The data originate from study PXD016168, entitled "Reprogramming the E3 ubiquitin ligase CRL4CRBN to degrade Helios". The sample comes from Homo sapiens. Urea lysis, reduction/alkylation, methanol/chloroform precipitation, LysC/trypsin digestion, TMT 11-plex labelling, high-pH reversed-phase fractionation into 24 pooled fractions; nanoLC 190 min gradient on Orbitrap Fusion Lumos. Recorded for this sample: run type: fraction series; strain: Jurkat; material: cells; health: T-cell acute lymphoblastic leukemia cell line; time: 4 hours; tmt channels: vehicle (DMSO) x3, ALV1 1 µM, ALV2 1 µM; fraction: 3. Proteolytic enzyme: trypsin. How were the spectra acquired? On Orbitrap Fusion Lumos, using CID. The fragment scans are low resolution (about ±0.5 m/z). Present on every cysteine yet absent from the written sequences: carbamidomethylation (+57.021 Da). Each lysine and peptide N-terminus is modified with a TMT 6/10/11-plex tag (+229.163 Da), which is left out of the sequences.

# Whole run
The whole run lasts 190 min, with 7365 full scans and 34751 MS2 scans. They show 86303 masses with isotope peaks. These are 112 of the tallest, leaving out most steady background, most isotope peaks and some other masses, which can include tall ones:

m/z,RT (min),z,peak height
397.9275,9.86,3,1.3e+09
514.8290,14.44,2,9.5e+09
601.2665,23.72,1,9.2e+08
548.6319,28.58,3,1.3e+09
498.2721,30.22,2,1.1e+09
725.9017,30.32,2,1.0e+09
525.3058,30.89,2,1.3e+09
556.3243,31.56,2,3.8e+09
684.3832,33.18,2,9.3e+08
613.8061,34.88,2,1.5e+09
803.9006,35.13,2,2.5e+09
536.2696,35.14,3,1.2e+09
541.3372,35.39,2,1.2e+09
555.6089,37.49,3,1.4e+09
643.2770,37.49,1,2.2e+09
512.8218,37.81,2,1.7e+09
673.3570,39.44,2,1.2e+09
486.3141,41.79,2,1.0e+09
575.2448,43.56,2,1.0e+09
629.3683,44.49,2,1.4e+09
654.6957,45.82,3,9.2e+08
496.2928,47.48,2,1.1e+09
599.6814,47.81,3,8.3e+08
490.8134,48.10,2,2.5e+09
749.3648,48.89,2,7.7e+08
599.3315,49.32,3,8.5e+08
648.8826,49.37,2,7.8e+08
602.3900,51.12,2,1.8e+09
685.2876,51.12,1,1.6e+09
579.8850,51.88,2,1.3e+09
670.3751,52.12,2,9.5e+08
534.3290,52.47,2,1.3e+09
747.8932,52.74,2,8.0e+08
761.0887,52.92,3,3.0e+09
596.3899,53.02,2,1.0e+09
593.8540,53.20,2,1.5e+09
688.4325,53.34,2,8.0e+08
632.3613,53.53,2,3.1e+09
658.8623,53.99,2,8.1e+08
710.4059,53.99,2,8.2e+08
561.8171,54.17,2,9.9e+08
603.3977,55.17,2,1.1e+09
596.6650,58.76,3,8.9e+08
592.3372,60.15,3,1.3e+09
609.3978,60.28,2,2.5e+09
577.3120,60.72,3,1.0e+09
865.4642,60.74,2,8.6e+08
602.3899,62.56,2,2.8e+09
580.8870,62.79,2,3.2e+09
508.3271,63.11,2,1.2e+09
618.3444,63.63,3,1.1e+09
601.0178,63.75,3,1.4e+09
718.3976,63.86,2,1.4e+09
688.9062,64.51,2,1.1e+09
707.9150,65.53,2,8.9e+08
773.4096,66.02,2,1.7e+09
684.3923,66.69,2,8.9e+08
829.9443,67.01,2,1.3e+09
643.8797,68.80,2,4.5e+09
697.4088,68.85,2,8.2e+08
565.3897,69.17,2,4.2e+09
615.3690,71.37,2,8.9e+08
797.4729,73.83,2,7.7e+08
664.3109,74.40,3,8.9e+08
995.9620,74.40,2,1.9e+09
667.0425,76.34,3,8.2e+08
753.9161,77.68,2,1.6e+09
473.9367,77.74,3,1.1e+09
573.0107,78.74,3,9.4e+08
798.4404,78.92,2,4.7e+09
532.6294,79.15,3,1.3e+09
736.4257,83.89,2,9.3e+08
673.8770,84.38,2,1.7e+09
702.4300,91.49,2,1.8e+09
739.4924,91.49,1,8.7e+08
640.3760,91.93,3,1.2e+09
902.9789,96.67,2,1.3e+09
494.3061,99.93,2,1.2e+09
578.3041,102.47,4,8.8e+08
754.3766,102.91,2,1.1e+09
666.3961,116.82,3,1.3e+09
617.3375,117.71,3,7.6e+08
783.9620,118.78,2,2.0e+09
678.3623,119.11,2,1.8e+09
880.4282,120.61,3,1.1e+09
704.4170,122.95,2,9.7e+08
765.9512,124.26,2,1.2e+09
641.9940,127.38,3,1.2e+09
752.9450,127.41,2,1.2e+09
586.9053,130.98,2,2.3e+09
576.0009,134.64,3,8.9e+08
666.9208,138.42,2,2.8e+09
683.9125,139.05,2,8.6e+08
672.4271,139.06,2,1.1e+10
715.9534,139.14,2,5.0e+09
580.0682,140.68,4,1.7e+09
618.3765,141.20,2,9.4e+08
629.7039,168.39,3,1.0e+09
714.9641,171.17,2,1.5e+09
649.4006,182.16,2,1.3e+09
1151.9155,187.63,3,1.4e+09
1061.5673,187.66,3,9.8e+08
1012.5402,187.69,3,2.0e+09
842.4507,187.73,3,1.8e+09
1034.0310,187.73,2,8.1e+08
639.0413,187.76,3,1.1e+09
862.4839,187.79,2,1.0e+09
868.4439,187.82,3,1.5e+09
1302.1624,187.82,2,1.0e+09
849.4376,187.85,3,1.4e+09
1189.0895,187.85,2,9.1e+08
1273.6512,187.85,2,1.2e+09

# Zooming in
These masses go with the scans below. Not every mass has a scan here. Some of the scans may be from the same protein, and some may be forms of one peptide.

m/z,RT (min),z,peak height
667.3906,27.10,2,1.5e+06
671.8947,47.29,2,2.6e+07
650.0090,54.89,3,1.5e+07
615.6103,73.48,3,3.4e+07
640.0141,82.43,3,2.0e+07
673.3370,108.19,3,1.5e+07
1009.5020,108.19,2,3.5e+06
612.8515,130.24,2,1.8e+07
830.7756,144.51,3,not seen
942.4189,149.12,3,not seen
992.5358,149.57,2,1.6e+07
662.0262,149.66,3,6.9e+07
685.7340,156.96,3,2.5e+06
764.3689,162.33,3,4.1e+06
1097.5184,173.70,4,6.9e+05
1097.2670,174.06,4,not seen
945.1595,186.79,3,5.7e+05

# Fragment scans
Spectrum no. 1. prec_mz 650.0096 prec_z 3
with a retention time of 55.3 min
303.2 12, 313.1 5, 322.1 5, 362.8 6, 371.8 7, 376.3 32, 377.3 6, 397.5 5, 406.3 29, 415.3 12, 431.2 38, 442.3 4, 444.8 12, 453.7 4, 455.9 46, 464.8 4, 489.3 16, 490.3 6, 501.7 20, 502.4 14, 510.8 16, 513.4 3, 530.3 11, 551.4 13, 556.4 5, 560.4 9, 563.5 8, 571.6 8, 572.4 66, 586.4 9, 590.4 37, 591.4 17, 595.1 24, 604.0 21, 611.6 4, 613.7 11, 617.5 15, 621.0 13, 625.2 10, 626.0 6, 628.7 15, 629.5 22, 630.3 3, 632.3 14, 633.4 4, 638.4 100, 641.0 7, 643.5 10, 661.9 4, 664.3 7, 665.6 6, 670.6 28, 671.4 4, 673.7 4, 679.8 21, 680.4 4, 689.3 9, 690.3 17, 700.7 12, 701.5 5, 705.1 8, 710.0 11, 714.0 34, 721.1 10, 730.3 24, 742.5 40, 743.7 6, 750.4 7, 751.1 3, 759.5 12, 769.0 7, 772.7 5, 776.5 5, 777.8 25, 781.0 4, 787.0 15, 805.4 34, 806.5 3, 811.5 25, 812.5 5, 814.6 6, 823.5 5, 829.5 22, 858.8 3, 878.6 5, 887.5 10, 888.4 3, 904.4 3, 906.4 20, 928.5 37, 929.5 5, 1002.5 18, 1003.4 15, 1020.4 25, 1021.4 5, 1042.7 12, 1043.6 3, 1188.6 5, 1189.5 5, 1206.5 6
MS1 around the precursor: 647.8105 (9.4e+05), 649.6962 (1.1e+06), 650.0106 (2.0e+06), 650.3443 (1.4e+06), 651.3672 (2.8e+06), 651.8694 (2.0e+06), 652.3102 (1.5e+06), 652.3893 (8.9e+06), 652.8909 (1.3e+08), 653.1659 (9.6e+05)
Explained peaks:
* 303.2 = y2 +QR
* 431.2 = y3 +Q
* 530.3 = y4 +V
* 690.3 = y5 +C
* 805.4 = y6 +D
* 906.4 = y7 +T
* 453.7 = y7²⁺
* 1020.4 = y8 +N
* 510.8 = y8²⁺
* 560.4 = y9²⁺ +V
* 1206.5 = y10 +S
* 604.0 = y10²⁺
* 442.3 = b2 +LV
* 556.4 = b3 +N
* 643.5 = b4 +S
* 742.5 = b5 +V
* 829.5 = b6 +S
* 928.5 = b7 +V
* 464.8 = b7²⁺
* 1042.7 = b8 +N
* 572.4 = b9²⁺ +T
* 710.0 = b11²⁺ +DC
* 759.5 = b12²⁺ +V
* 823.5 = b13²⁺ +Q
* 887.5 = b14²⁺ +Q
* 1002.5 = y8-H2O
* 551.4 = y9-H2O²⁺
* 1189.5 = y10-NH3
* 811.5 = b6-H2O
* 455.9 = b7-H2O²⁺
* 621.0 = b10-H2O²⁺
* 743.7 = b5 iso1
* 806.5 = y6 iso1
* 929.5 = b7 iso1
* 1021.4 = y8 iso1
* 1043.6 = b8 iso1
Ranking:
1. LVNSVSVNTDCVQQR | very high
Source protein: NEDD4-binding protein 2 (N4BP2, Q86UW6)

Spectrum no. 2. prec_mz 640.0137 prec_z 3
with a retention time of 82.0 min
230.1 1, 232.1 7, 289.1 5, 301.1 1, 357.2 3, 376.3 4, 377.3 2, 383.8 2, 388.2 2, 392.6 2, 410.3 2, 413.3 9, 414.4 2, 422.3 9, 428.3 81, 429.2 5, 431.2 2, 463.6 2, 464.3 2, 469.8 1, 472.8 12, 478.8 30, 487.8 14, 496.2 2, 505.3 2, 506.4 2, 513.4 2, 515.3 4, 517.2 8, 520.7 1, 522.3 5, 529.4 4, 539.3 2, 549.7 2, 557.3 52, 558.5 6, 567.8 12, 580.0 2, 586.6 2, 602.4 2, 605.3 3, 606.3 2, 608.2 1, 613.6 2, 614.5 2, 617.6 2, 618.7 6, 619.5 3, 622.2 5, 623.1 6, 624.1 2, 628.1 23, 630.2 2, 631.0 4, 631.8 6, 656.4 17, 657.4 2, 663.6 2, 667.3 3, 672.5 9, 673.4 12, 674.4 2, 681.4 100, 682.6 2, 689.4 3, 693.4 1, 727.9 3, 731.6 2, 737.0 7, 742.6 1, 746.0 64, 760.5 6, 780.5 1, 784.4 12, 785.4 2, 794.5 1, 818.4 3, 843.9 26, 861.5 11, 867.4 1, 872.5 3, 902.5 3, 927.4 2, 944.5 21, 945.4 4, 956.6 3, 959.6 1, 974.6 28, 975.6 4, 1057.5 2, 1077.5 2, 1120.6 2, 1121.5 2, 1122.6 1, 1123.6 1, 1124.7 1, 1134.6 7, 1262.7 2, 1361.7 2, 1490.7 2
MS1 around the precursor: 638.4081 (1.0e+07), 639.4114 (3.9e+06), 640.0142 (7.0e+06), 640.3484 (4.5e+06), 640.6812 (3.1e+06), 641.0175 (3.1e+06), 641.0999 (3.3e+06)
Explained peaks: none
Ranking: unassigned

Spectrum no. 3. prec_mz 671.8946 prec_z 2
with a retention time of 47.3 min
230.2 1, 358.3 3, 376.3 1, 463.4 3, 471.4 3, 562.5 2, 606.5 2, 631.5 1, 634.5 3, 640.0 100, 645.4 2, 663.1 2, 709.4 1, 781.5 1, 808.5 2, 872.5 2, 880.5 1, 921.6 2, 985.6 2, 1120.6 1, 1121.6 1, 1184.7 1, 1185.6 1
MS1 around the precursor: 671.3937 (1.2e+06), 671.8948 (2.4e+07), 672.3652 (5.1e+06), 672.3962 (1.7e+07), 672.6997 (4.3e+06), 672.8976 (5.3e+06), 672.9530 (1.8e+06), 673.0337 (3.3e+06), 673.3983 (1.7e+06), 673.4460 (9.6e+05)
Explained peaks:
* 376.3 = y1 +K
* 463.4 = y2 +S
* 562.5 = y3 +V
* 872.5 = y5 +YM[+15.9949]
* 985.6 = y6 +L
* 471.4 = b2 +QL
* 634.5 = b3 +Y
* 781.5 = b4 +M[+15.9949]
* 880.5 = b5 +V
* 606.5 = a3
* 663.1 = parent-H2O²⁺
Ranking:
1. QLYM[+15.9949]VSK | high
Source protein: RNA cytosine C(5)-methyltransferase NSUN2 (NSUN2, Q08J23)

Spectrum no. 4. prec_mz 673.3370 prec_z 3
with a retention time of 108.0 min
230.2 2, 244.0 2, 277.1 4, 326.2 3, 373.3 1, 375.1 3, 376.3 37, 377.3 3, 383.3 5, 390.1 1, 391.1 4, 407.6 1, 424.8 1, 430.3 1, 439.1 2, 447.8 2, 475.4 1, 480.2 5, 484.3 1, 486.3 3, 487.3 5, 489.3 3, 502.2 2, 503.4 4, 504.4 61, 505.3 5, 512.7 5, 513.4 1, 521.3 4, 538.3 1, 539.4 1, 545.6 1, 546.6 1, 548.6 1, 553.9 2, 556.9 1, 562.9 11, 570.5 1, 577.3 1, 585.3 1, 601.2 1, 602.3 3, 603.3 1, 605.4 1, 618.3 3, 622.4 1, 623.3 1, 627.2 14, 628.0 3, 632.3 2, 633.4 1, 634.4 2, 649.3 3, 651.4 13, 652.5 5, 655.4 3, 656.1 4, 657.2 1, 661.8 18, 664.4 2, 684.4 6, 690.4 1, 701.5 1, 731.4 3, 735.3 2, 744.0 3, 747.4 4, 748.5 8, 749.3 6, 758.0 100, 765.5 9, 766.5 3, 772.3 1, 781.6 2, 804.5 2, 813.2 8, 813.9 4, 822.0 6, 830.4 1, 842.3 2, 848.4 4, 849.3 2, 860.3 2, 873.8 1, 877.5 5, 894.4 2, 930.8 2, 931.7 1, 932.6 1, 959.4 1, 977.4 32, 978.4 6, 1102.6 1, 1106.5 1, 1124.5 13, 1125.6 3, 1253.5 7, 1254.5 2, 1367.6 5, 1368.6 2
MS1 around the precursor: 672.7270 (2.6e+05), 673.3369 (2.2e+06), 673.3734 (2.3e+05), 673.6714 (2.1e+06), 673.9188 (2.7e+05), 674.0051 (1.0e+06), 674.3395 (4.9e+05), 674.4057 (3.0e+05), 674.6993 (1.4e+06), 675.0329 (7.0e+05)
Explained peaks:
* 376.3 = y1 +K
* 504.4 = y2 +Q
* 651.4 = y3 +F
* 326.2 = y3²⁺
* 765.5 = y4 +N
* 383.3 = y4²⁺
* 447.8 = y5²⁺ +E
* 521.3 = y6²⁺ +F
* 503.4 = b2 +LC
* 747.4 = b4 +ED
* 848.4 = b5 +T
* 977.4 = b6 +E
* 489.3 = b6²⁺
* 1124.5 = b7 +F
* 562.9 = b7²⁺
* 1253.5 = b8 +E
* 1367.6 = b9 +N
* 684.4 = b9²⁺
* 758.0 = b10²⁺ +F
* 822.0 = b11²⁺ +Q
* 487.3 = y2-NH3
* 748.5 = y4-NH3
* 877.5 = y5-NH3
* 480.2 = b6-H2O²⁺
* 618.3 = b8-H2O²⁺
* 813.2 = b11-H2O²⁺
* 627.2 = b8²⁺ or y8-H2O²⁺
* 377.3 = y1 iso1
* 505.3 = y2 iso1
* 652.5 = y3 iso1
* 766.5 = y4 iso1
* 849.3 = b5 iso1
* 978.4 = b6 iso1
* 1125.6 = b7 iso1
* 1254.5 = b8 iso1
* 1368.6 = b9 iso1
Ranking:
1. LCEDTEFENFQK | very high
Source protein: NEDD4-binding protein 2 (N4BP2, Q86UW6)

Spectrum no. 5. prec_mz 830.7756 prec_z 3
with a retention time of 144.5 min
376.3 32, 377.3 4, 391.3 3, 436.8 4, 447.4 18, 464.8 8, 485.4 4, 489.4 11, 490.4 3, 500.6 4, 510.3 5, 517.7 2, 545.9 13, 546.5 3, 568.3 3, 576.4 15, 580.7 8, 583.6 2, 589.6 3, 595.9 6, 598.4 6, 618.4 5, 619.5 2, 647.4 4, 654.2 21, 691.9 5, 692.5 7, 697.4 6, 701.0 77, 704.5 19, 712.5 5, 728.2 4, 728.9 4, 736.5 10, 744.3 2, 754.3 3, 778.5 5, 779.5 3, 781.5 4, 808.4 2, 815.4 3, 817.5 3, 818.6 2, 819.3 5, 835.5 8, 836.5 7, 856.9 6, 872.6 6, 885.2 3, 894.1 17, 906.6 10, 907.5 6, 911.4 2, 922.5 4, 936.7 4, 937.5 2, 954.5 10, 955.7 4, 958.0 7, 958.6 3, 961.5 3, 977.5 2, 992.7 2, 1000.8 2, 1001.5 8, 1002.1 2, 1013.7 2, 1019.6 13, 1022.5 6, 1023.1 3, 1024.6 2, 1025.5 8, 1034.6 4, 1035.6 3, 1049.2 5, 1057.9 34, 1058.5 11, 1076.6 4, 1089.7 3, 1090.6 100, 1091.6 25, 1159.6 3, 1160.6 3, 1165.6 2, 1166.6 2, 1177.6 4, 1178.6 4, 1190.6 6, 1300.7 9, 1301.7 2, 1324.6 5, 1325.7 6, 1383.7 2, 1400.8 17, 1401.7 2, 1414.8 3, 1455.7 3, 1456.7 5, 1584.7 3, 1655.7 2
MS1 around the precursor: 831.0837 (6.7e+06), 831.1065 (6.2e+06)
Explained peaks:
* 376.3 = y1 +K
* 447.4 = y2 +A
* 576.4 = y3 +E
* 647.4 = y4 +A
* 704.5 = y5 +G
* 961.5 = y7 +QE
* 1076.6 = y8 +D
* 1190.6 = y9 +N
* 595.9 = y9²⁺
* 1400.8 = y11 +PI
* 701.0 = y11²⁺
* 736.5 = y12²⁺ +A
* 485.4 = b3 +ALA
* 598.4 = b4 +L
* 712.5 = b5 +N
* 872.6 = b6 +C
* 1019.6 = b7 +F
* 1090.6 = b8 +A
* 545.9 = b8²⁺
* 1300.7 = b10 +PI
* 1414.8 = b11 +N
* 894.1 = b14²⁺ +DQE
* 922.5 = b15²⁺ +G
* 1057.9 = b18²⁺ +AEA
* 377.3 = y1 iso1
* 1091.6 = b8 iso1
* 1301.7 = b10 iso1
* 1401.7 = y11 iso1
Ranking:
1. ALALNCFAPINDQEGAEAK | very high
Source protein: E3 ubiquitin-protein ligase UHRF1 (UHRF1, Q96T88)

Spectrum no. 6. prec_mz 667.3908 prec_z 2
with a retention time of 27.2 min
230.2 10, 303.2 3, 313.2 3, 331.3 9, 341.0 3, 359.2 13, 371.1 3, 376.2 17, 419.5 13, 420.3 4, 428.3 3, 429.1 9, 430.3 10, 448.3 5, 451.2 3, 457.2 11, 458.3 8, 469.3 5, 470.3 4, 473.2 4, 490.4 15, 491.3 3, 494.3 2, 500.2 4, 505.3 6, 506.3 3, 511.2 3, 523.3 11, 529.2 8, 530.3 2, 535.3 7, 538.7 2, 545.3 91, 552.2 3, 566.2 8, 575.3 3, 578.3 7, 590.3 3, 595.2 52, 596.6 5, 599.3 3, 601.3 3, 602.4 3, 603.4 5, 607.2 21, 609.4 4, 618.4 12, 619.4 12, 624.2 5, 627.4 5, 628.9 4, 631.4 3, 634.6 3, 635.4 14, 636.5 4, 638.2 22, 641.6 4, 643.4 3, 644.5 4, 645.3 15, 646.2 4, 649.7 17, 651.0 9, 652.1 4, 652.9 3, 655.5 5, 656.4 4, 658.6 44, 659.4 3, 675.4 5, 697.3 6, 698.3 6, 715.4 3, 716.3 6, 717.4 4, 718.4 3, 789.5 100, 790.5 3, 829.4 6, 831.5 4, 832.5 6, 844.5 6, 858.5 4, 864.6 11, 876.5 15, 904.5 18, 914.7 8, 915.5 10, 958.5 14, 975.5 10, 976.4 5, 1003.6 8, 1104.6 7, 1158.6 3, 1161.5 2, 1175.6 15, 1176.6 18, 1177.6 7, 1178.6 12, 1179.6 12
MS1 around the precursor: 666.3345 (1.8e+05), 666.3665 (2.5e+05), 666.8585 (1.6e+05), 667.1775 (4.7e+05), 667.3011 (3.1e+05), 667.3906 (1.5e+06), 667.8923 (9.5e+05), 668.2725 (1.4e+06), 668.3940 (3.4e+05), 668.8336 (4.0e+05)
Explained peaks:
* 376.2 = y1 +K
* 505.3 = y2 +E
* 618.4 = y3 +I
* 675.4 = y4 +G
* 789.5 = y5 +N
* 876.5 = y6 +S
* 975.5 = y7 +V
* 359.2 = b1 +E
* 458.3 = b2 +V
* 545.3 = b3 +S
* 716.3 = b5 +NG
* 829.4 = b6 +I
* 958.5 = b7 +E
* 858.5 = y6-H2O
* 698.3 = b5-H2O
* 331.3 = a1
* 430.3 = a2
* 658.6 = parent-H2O²⁺
* 790.5 = y5 iso1
* 976.4 = y7 iso1
Ranking:
1. EVSNGIEK | very high
Source protein: Metal-response element-binding transcription factor 2 (MTF2, Q9Y483)

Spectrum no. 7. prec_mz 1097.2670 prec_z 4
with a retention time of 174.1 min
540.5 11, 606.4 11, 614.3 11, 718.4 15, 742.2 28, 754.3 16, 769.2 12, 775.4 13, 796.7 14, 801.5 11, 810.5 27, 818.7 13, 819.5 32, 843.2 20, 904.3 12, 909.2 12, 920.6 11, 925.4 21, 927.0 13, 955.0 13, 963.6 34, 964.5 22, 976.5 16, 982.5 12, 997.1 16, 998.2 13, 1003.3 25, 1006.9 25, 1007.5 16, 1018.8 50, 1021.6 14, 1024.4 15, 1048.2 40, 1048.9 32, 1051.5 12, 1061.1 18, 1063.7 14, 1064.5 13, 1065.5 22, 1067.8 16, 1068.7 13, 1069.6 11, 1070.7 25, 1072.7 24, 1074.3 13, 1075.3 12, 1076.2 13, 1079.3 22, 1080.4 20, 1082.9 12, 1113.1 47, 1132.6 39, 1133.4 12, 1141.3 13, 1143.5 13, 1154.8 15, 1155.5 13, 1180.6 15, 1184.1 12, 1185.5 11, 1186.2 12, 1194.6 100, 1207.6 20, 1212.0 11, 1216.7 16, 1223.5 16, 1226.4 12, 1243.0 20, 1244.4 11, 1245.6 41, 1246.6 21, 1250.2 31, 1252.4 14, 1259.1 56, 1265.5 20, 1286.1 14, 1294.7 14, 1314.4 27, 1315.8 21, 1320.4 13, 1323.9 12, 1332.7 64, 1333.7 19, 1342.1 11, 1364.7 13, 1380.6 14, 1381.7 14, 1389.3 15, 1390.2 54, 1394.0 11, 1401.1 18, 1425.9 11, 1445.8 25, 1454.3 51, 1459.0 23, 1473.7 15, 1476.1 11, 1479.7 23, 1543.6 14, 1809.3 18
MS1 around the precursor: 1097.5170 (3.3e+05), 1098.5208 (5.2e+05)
Explained peaks:
* 1113.1 = y16²⁺
* 1194.6 = y17²⁺ +Y
* 1259.1 = y18²⁺ +E
* 1390.2 = y20²⁺ +DF
* 1454.3 = y21²⁺ +Q
* 1048.2 = y23³⁺ +SF
* 718.4 = b4
* 819.5 = b5 +T
* 1132.6 = b8 +PSE
* 1245.6 = b9 +L
* 1479.7 = b11 +SF
* 1809.3 = b28²⁺
* 1250.2 = y18-H2O²⁺
* 1332.7 = b10 or y19²⁺
* 1246.6 = b9 iso1
Ranking:
1. ETEETPSELSFQDFEYPDYDDYRAEAFLHQQK | very high
Source protein: NEDD4-binding protein 2 (N4BP2, Q86UW6)

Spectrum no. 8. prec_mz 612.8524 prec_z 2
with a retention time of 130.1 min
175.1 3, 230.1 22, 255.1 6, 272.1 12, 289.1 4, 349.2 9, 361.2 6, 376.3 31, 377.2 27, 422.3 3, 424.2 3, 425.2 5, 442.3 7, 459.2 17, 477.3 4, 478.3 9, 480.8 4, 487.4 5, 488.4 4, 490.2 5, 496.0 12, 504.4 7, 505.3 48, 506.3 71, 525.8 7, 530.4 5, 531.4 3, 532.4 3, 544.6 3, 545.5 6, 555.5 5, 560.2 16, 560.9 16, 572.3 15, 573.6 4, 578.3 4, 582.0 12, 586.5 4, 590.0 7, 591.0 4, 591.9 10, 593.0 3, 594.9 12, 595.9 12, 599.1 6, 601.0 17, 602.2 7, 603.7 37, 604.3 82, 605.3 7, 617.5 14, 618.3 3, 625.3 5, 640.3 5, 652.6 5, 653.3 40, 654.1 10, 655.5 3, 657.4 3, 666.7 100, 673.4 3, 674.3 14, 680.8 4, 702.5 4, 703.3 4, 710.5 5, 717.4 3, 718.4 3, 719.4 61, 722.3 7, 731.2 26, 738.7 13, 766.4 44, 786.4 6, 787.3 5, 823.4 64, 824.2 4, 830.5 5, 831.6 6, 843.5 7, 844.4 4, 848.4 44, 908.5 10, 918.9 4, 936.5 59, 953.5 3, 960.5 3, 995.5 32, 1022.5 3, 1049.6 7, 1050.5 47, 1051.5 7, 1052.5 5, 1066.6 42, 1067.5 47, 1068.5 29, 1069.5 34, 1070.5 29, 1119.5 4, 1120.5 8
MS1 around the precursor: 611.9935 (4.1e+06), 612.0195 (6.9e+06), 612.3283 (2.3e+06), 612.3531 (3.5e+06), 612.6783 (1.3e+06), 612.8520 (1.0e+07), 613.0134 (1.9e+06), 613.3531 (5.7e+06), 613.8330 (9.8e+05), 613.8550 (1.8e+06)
Explained peaks:
* 175.1 = y1 +R
* 289.1 = y2 +N
* 459.2 = y4 +GI
* 230.1 = y4²⁺
* 572.3 = y5 +L
* 719.4 = y6 +F
* 848.4 = y7 +E
* 377.2 = b1 +F
* 506.3 = b2 +E
* 653.3 = b3 +F
* 766.4 = b4 +L
* 823.4 = b5 +G
* 936.5 = b6 +I
* 1050.5 = b7 +N
* 272.1 = y2-NH3
* 442.3 = y4-NH3
* 702.5 = y6-NH3
* 830.5 = y7-H2O
* 349.2 = a1
* 478.3 = a2
* 625.3 = a3
* 908.5 = a6
* 603.7 = parent-H2O²⁺
* 1051.5 = b7 iso1
Ranking:
1. FEFLGINR | very high
Source protein: Formin-binding protein 4 (FNBP4, Q8N3X1)

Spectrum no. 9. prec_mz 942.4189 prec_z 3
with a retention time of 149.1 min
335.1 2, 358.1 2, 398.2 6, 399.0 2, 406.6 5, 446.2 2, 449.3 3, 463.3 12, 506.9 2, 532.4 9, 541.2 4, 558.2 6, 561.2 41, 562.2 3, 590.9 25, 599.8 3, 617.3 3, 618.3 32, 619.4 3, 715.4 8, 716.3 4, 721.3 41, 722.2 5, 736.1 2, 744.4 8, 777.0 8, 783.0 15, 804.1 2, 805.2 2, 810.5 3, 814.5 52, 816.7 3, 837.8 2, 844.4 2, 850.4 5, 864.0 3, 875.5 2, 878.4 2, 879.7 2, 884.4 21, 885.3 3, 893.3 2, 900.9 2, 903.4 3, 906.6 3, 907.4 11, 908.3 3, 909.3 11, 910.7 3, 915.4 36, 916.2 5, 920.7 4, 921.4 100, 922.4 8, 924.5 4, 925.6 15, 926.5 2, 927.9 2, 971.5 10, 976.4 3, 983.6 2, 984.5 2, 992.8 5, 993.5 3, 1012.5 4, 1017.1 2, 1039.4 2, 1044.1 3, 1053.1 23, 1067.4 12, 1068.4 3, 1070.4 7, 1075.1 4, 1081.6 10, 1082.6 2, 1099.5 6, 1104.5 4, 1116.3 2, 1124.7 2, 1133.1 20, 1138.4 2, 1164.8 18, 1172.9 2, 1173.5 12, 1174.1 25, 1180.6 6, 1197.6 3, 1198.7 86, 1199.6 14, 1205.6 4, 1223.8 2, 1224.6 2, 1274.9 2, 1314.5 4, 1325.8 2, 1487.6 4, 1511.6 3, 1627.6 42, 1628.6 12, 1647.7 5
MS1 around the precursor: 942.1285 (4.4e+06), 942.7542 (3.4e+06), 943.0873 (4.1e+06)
Explained peaks:
* 335.1 = y2 +CR
* 561.2 = y4 +PE
* 721.3 = y5 +C
* 884.4 = y6 +Y
* 1070.4 = y7 +W
* 1314.5 = y9 +DE
* 1627.6 = y12 +PSE
* 814.5 = y12²⁺
* 864.0 = y13²⁺ +V
* 907.4 = y14²⁺ +S
* 1104.5 = y18²⁺
* 618.3 = b3 +CLD
* 715.4 = b4 +P
* 925.6 = b6 +PL
* 463.3 = b6²⁺
* 1012.5 = b7 +S
* 1099.5 = b8 +S
* 1198.7 = b9 +V
* 878.4 = b14²⁺
* 971.5 = b15²⁺ +W
* 1053.1 = b16²⁺ +Y
* 1133.1 = b17²⁺ +C
* 446.2 = y3-H2O
* 1081.6 = b8-H2O
* 1180.6 = b9-H2O
* 562.2 = y4 iso1
* 619.4 = b3 iso1
* 716.3 = b4 iso1
* 722.2 = y5 iso1
* 885.3 = y6 iso1
* 926.5 = b6 iso1
* 1082.6 = b8-H2O iso1
* 1628.6 = y12 iso1
Ranking:
1. CLDPPLSSVPSEDEWYCPECR | very high
Source protein: E3 ubiquitin-protein ligase UHRF1 (UHRF1, Q96T88)

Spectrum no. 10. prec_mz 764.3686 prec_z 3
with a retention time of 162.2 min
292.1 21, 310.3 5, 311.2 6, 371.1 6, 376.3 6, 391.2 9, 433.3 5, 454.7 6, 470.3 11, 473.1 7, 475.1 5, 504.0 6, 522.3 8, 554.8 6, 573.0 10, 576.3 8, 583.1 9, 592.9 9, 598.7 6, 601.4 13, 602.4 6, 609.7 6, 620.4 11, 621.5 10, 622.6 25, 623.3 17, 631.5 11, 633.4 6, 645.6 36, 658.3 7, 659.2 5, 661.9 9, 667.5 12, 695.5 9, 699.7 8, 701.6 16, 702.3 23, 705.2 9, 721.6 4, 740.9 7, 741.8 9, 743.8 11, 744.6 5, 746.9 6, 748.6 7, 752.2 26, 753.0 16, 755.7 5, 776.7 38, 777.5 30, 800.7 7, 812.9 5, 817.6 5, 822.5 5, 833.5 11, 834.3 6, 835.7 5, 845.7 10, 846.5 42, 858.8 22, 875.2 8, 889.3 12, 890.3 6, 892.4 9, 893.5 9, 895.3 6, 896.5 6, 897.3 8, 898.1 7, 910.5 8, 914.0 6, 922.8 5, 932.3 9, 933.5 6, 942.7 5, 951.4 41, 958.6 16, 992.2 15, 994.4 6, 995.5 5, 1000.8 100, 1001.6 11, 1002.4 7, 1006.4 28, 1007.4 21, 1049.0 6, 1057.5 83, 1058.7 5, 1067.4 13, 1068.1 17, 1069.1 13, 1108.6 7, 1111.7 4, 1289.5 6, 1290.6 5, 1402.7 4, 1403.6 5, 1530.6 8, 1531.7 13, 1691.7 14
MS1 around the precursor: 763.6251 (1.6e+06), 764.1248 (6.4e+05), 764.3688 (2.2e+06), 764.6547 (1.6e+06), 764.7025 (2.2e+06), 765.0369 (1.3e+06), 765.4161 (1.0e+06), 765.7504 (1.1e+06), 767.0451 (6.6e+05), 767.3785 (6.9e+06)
Explained peaks:
* 292.1 = y2 +LC
* 391.2 = y3 +V
* 601.4 = y5 +PI
* 889.3 = y7 +QC
* 522.3 = b2 +YE
* 892.4 = b6
* 1006.4 = b7 +N
* 609.7 = b9²⁺ +PD
* 1289.5 = b10 +A
* 645.6 = b10²⁺
* 1402.7 = b11 +L
* 702.3 = b11²⁺
* 1530.6 = b12 +Q
* 845.7 = b13²⁺ +C
* 951.4 = b15²⁺ +PI
* 1000.8 = b16²⁺ +V
* 1057.5 = b17²⁺ +L
* 602.4 = y5 iso1
* 890.3 = y7 iso1
* 1007.4 = b7 iso1
* 1290.6 = b10 iso1
Ranking:
1. YEPDSANPDALQCPIVLC | high
Source protein: RNA cytosine C(5)-methyltransferase NSUN2 (NSUN2, Q08J23)

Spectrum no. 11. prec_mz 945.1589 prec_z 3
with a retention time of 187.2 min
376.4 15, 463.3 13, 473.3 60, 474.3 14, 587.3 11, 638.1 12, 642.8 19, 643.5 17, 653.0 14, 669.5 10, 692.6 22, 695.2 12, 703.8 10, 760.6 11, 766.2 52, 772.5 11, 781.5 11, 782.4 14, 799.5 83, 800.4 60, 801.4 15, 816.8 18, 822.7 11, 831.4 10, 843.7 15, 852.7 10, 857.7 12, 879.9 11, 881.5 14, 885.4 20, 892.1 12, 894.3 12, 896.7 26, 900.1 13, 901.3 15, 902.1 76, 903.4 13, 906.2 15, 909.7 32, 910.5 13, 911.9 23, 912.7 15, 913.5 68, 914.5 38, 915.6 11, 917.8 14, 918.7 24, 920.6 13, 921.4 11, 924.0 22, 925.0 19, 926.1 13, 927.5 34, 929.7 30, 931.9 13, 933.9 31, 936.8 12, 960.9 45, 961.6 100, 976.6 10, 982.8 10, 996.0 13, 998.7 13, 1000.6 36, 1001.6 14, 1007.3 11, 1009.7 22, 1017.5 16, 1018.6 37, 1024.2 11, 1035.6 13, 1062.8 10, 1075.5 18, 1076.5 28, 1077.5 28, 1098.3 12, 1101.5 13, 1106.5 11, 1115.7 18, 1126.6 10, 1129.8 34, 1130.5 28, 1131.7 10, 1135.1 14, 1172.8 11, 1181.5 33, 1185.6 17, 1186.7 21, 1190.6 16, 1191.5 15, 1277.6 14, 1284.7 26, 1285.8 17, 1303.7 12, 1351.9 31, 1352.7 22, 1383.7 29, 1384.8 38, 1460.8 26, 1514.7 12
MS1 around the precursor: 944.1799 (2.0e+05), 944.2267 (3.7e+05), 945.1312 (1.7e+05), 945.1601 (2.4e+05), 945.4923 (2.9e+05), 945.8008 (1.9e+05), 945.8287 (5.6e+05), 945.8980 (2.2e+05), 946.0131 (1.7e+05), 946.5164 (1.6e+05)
Explained peaks:
* 376.4 = y1 +K
* 473.3 = y2 +P
* 587.3 = y3 +N
* 799.5 = y5 +PD
* 913.5 = y6 +N
* 1076.5 = y7 +Y
* 1190.6 = y8 +N
* 1303.7 = y9 +L
* 1000.6 = b6
* 1185.6 = b8 +GQ
* 1284.7 = b9 +V
* 1383.7 = b10 +V
* 692.6 = b10²⁺
* 766.2 = b11²⁺ +M[+15.9949]
* 822.7 = b12²⁺ +L
* 960.9 = b14²⁺ +NY
* 1181.5 = b18²⁺
* 782.4 = y5-NH3
* 879.9 = b13²⁺ or y13-H2O²⁺
* 474.3 = y2 iso1
* 914.5 = y6 iso1
* 1001.6 = b6 iso1
* 1191.5 = y8 iso1
* 1285.8 = b9 iso1
Ranking:
1. WQDLEVGQVVM[+15.9949]LNYNPDNPK | very high
Source protein: E3 ubiquitin-protein ligase UHRF1 (UHRF1, Q96T88)

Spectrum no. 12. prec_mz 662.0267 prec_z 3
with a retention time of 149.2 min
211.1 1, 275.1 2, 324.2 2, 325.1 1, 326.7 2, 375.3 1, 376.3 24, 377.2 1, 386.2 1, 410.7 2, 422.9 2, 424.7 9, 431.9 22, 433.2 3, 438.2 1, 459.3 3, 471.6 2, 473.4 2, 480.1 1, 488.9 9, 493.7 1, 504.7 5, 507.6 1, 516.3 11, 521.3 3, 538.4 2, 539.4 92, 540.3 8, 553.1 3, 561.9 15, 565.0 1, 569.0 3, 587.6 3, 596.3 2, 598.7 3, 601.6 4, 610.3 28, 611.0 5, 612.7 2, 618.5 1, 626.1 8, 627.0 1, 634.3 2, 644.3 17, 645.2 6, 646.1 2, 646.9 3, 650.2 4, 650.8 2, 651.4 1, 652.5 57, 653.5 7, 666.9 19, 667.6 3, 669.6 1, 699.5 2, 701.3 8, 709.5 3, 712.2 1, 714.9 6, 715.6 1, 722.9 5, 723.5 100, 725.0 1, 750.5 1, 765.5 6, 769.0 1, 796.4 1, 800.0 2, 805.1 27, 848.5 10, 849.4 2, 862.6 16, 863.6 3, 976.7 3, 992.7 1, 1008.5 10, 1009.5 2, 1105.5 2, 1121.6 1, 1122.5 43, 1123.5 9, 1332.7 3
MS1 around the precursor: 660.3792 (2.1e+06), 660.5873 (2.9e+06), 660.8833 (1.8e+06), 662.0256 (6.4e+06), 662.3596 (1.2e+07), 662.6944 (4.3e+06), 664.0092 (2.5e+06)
Explained peaks:
* 376.3 = y1 +K
* 539.4 = y2 +Y
* 652.5 = y3 +I
* 326.7 = y3²⁺
* 765.5 = y4 +I
* 862.6 = y5 +P
* 431.9 = y5²⁺
* 976.7 = y6 +N
* 488.9 = y6²⁺
* 569.0 = y7²⁺ +C
* 701.3 = b4
* 848.5 = b5 +F
* 424.7 = b5²⁺
* 1008.5 = b6 +C
* 504.7 = b6²⁺
* 1122.5 = b7 +N
* 561.9 = b7²⁺
* 610.3 = b8²⁺ +P
* 1332.7 = b9 +I
* 666.9 = b9²⁺
* 723.5 = b10²⁺ +I
* 805.1 = b11²⁺ +Y
* 521.3 = y2-H2O
* 1105.5 = b7-NH3
* 377.2 = y1 iso1
* 540.3 = y2 iso1
* 653.5 = y3 iso1
* 849.4 = b5 iso1
* 863.6 = y5 iso1
* 1009.5 = b6 iso1
* 1123.5 = b7 iso1
Ranking:
1. ELDNFCNPIIYK | very high
Source protein: Heat shock 70 kDa protein 4L (HSPA4L, O95757)

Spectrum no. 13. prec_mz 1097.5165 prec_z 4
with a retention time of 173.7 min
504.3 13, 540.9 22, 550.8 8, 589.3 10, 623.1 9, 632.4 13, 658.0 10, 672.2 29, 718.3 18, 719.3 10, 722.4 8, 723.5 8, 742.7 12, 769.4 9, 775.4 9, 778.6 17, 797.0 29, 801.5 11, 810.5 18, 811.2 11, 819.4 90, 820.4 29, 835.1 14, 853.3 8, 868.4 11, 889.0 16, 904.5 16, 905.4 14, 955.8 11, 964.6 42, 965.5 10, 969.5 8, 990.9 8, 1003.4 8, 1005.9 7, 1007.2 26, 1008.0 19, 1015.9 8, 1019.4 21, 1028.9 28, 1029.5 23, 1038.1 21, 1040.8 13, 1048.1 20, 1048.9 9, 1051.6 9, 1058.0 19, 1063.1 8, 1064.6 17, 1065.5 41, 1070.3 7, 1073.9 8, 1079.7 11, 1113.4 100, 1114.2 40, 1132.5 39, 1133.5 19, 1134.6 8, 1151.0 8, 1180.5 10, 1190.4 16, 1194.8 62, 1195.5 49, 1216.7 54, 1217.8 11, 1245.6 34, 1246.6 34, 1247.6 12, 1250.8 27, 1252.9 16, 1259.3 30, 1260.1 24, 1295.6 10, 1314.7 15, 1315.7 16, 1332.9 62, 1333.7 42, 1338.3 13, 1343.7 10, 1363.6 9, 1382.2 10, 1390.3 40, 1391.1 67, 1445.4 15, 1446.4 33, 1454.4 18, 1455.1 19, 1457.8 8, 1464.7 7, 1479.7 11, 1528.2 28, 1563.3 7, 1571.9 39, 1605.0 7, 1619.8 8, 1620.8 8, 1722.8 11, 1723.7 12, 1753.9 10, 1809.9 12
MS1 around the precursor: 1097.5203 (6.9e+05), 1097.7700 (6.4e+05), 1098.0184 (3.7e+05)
Explained peaks:
* 504.3 = y2 +QK
* 632.4 = y3 +Q
* 769.4 = y4 +H
* 1029.5 = y6 +FL
* 550.8 = y7²⁺ +A
* 1619.8 = y11
* 810.5 = y11²⁺
* 1007.2 = y14²⁺ +YDD
* 1064.6 = y15²⁺ +D
* 1113.4 = y16²⁺ +P
* 742.7 = y16³⁺
* 1194.8 = y17²⁺ +Y
* 797.0 = y17³⁺
* 1259.3 = y18²⁺ +E
* 1332.9 = y19²⁺ +F
* 889.0 = y19³⁺
* 1390.3 = y20²⁺ +D
* 1454.4 = y21²⁺ +Q
* 1048.1 = y23³⁺ +SF
* 589.3 = b3 +ETE
* 718.3 = b4 +E
* 819.4 = b5 +T
* 1003.4 = b7 +PS
* 1132.5 = b8 +E
* 1245.6 = b9 +L
* 1479.7 = b11 +SF
* 1722.8 = b13 +QD
* 1314.7 = b10-H2O
* 719.3 = b4 iso1
* 820.4 = b5 iso1
* 1133.5 = b8 iso1
* 1620.8 = y11 iso1
* 1723.7 = b13 iso1
Ranking:
1. ETEETPSELSFQDFEYPDYDDYRAEAFLHQQK as its M+1 isotope | moderate
2. ETEETPSELSFQ[+0.9840]DFEYPDYDDYRAEAFLHQQK | very low
Source protein: NEDD4-binding protein 2 (N4BP2, Q86UW6)

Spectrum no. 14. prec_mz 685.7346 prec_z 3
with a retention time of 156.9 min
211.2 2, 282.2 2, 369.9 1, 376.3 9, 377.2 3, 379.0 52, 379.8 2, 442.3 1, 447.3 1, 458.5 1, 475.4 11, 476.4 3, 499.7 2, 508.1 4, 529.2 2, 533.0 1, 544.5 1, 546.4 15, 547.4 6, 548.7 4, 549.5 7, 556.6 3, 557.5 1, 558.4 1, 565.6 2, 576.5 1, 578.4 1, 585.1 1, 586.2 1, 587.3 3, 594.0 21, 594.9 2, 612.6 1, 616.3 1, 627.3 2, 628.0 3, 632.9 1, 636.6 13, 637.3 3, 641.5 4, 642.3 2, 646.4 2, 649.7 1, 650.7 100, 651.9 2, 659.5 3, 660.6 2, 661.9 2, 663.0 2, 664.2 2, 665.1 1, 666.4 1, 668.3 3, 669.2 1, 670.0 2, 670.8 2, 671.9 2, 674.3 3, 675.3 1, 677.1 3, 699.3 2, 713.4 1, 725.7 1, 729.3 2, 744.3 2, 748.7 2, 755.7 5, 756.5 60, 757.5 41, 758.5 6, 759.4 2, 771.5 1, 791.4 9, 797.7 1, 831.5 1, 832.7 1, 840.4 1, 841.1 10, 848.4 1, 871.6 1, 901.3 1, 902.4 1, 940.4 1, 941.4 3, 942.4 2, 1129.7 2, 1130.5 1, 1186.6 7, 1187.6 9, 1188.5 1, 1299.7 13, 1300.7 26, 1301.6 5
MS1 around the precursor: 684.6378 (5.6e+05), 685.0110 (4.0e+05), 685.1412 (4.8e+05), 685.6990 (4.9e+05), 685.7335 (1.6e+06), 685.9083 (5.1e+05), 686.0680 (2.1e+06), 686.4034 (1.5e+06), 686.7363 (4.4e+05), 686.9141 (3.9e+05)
Explained peaks:
* 376.3 = y1 +K
* 475.4 = y2 +V
* 546.4 = y3 +A
* 659.5 = y4 +I
* 756.5 = y5 +P
* 379.0 = y5²⁺
* 664.2 = y11²⁺
* 529.2 = b3 +NGQ
* 1186.6 = b10
* 594.0 = b10²⁺
* 1299.7 = b11 +I
* 650.7 = b11²⁺
* 791.4 = b14²⁺ +PIA
* 377.2 = y1 iso1
* 476.4 = y2 iso1
* 547.4 = y3 iso1
Ranking:
1. NGQSLGDLDGIPIAVK | very high
Source protein: Glutamyl-tRNA(Gln) amidotransferase subunit A, mitochondrial (QRSL1, Q9H0R6)

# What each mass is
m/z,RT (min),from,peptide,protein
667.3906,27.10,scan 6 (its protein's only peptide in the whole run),EVSNGIEK,MTF2 (rests on one peptide)
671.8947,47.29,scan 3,QLYM[+15.9949]VSK,NSUN2
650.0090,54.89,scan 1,LVNSVSVNTDCVQQR,N4BP2
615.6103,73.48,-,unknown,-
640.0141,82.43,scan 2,unknown,-
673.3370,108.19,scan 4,LCEDTEFENFQK,N4BP2
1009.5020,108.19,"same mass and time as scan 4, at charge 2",LCEDTEFENFQK,N4BP2
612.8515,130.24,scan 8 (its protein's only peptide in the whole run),FEFLGINR,FNBP4 (rests on one peptide)
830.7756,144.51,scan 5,ALALNCFAPINDQEGAEAK,UHRF1
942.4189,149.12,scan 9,CLDPPLSSVPSEDEWYCPECR,UHRF1
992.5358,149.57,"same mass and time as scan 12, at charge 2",ELDNFCNPIIYK,HSPA4L
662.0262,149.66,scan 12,ELDNFCNPIIYK,HSPA4L
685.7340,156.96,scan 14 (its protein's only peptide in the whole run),NGQSLGDLDGIPIAVK,QRSL1 (rests on one peptide)
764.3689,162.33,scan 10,YEPDSANPDALQCPIVLC,NSUN2
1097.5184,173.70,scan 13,ETEETPSELSFQDFEYPDYDDYRAEAFLHQQK as its M+1 isotope (modification uncertain),N4BP2
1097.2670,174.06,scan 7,ETEETPSELSFQDFEYPDYDDYRAEAFLHQQK,N4BP2
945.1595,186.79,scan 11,WQDLEVGQVVM[+15.9949]LNYNPDNPK,UHRF1

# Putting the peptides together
- Scans 1, 4, 7 and 13: 3 peptides of NEDD4-binding protein 2 (N4BP2, Q86UW6). These scans cover residues 827-841, 1132-1143 and 1601-1632 of its 1770 residues.
- Scans 3 and 10: 2 peptides of RNA cytosine C(5)-methyltransferase NSUN2 (NSUN2, Q08J23). These scans cover residues 559-565 and 661-678 of its 767 residues.
- Scans 5, 9 and 11: 3 peptides of E3 ubiquitin-protein ligase UHRF1 (UHRF1, Q96T88). These scans cover residues 214-233, 344-364 and 507-525 of its 793 residues.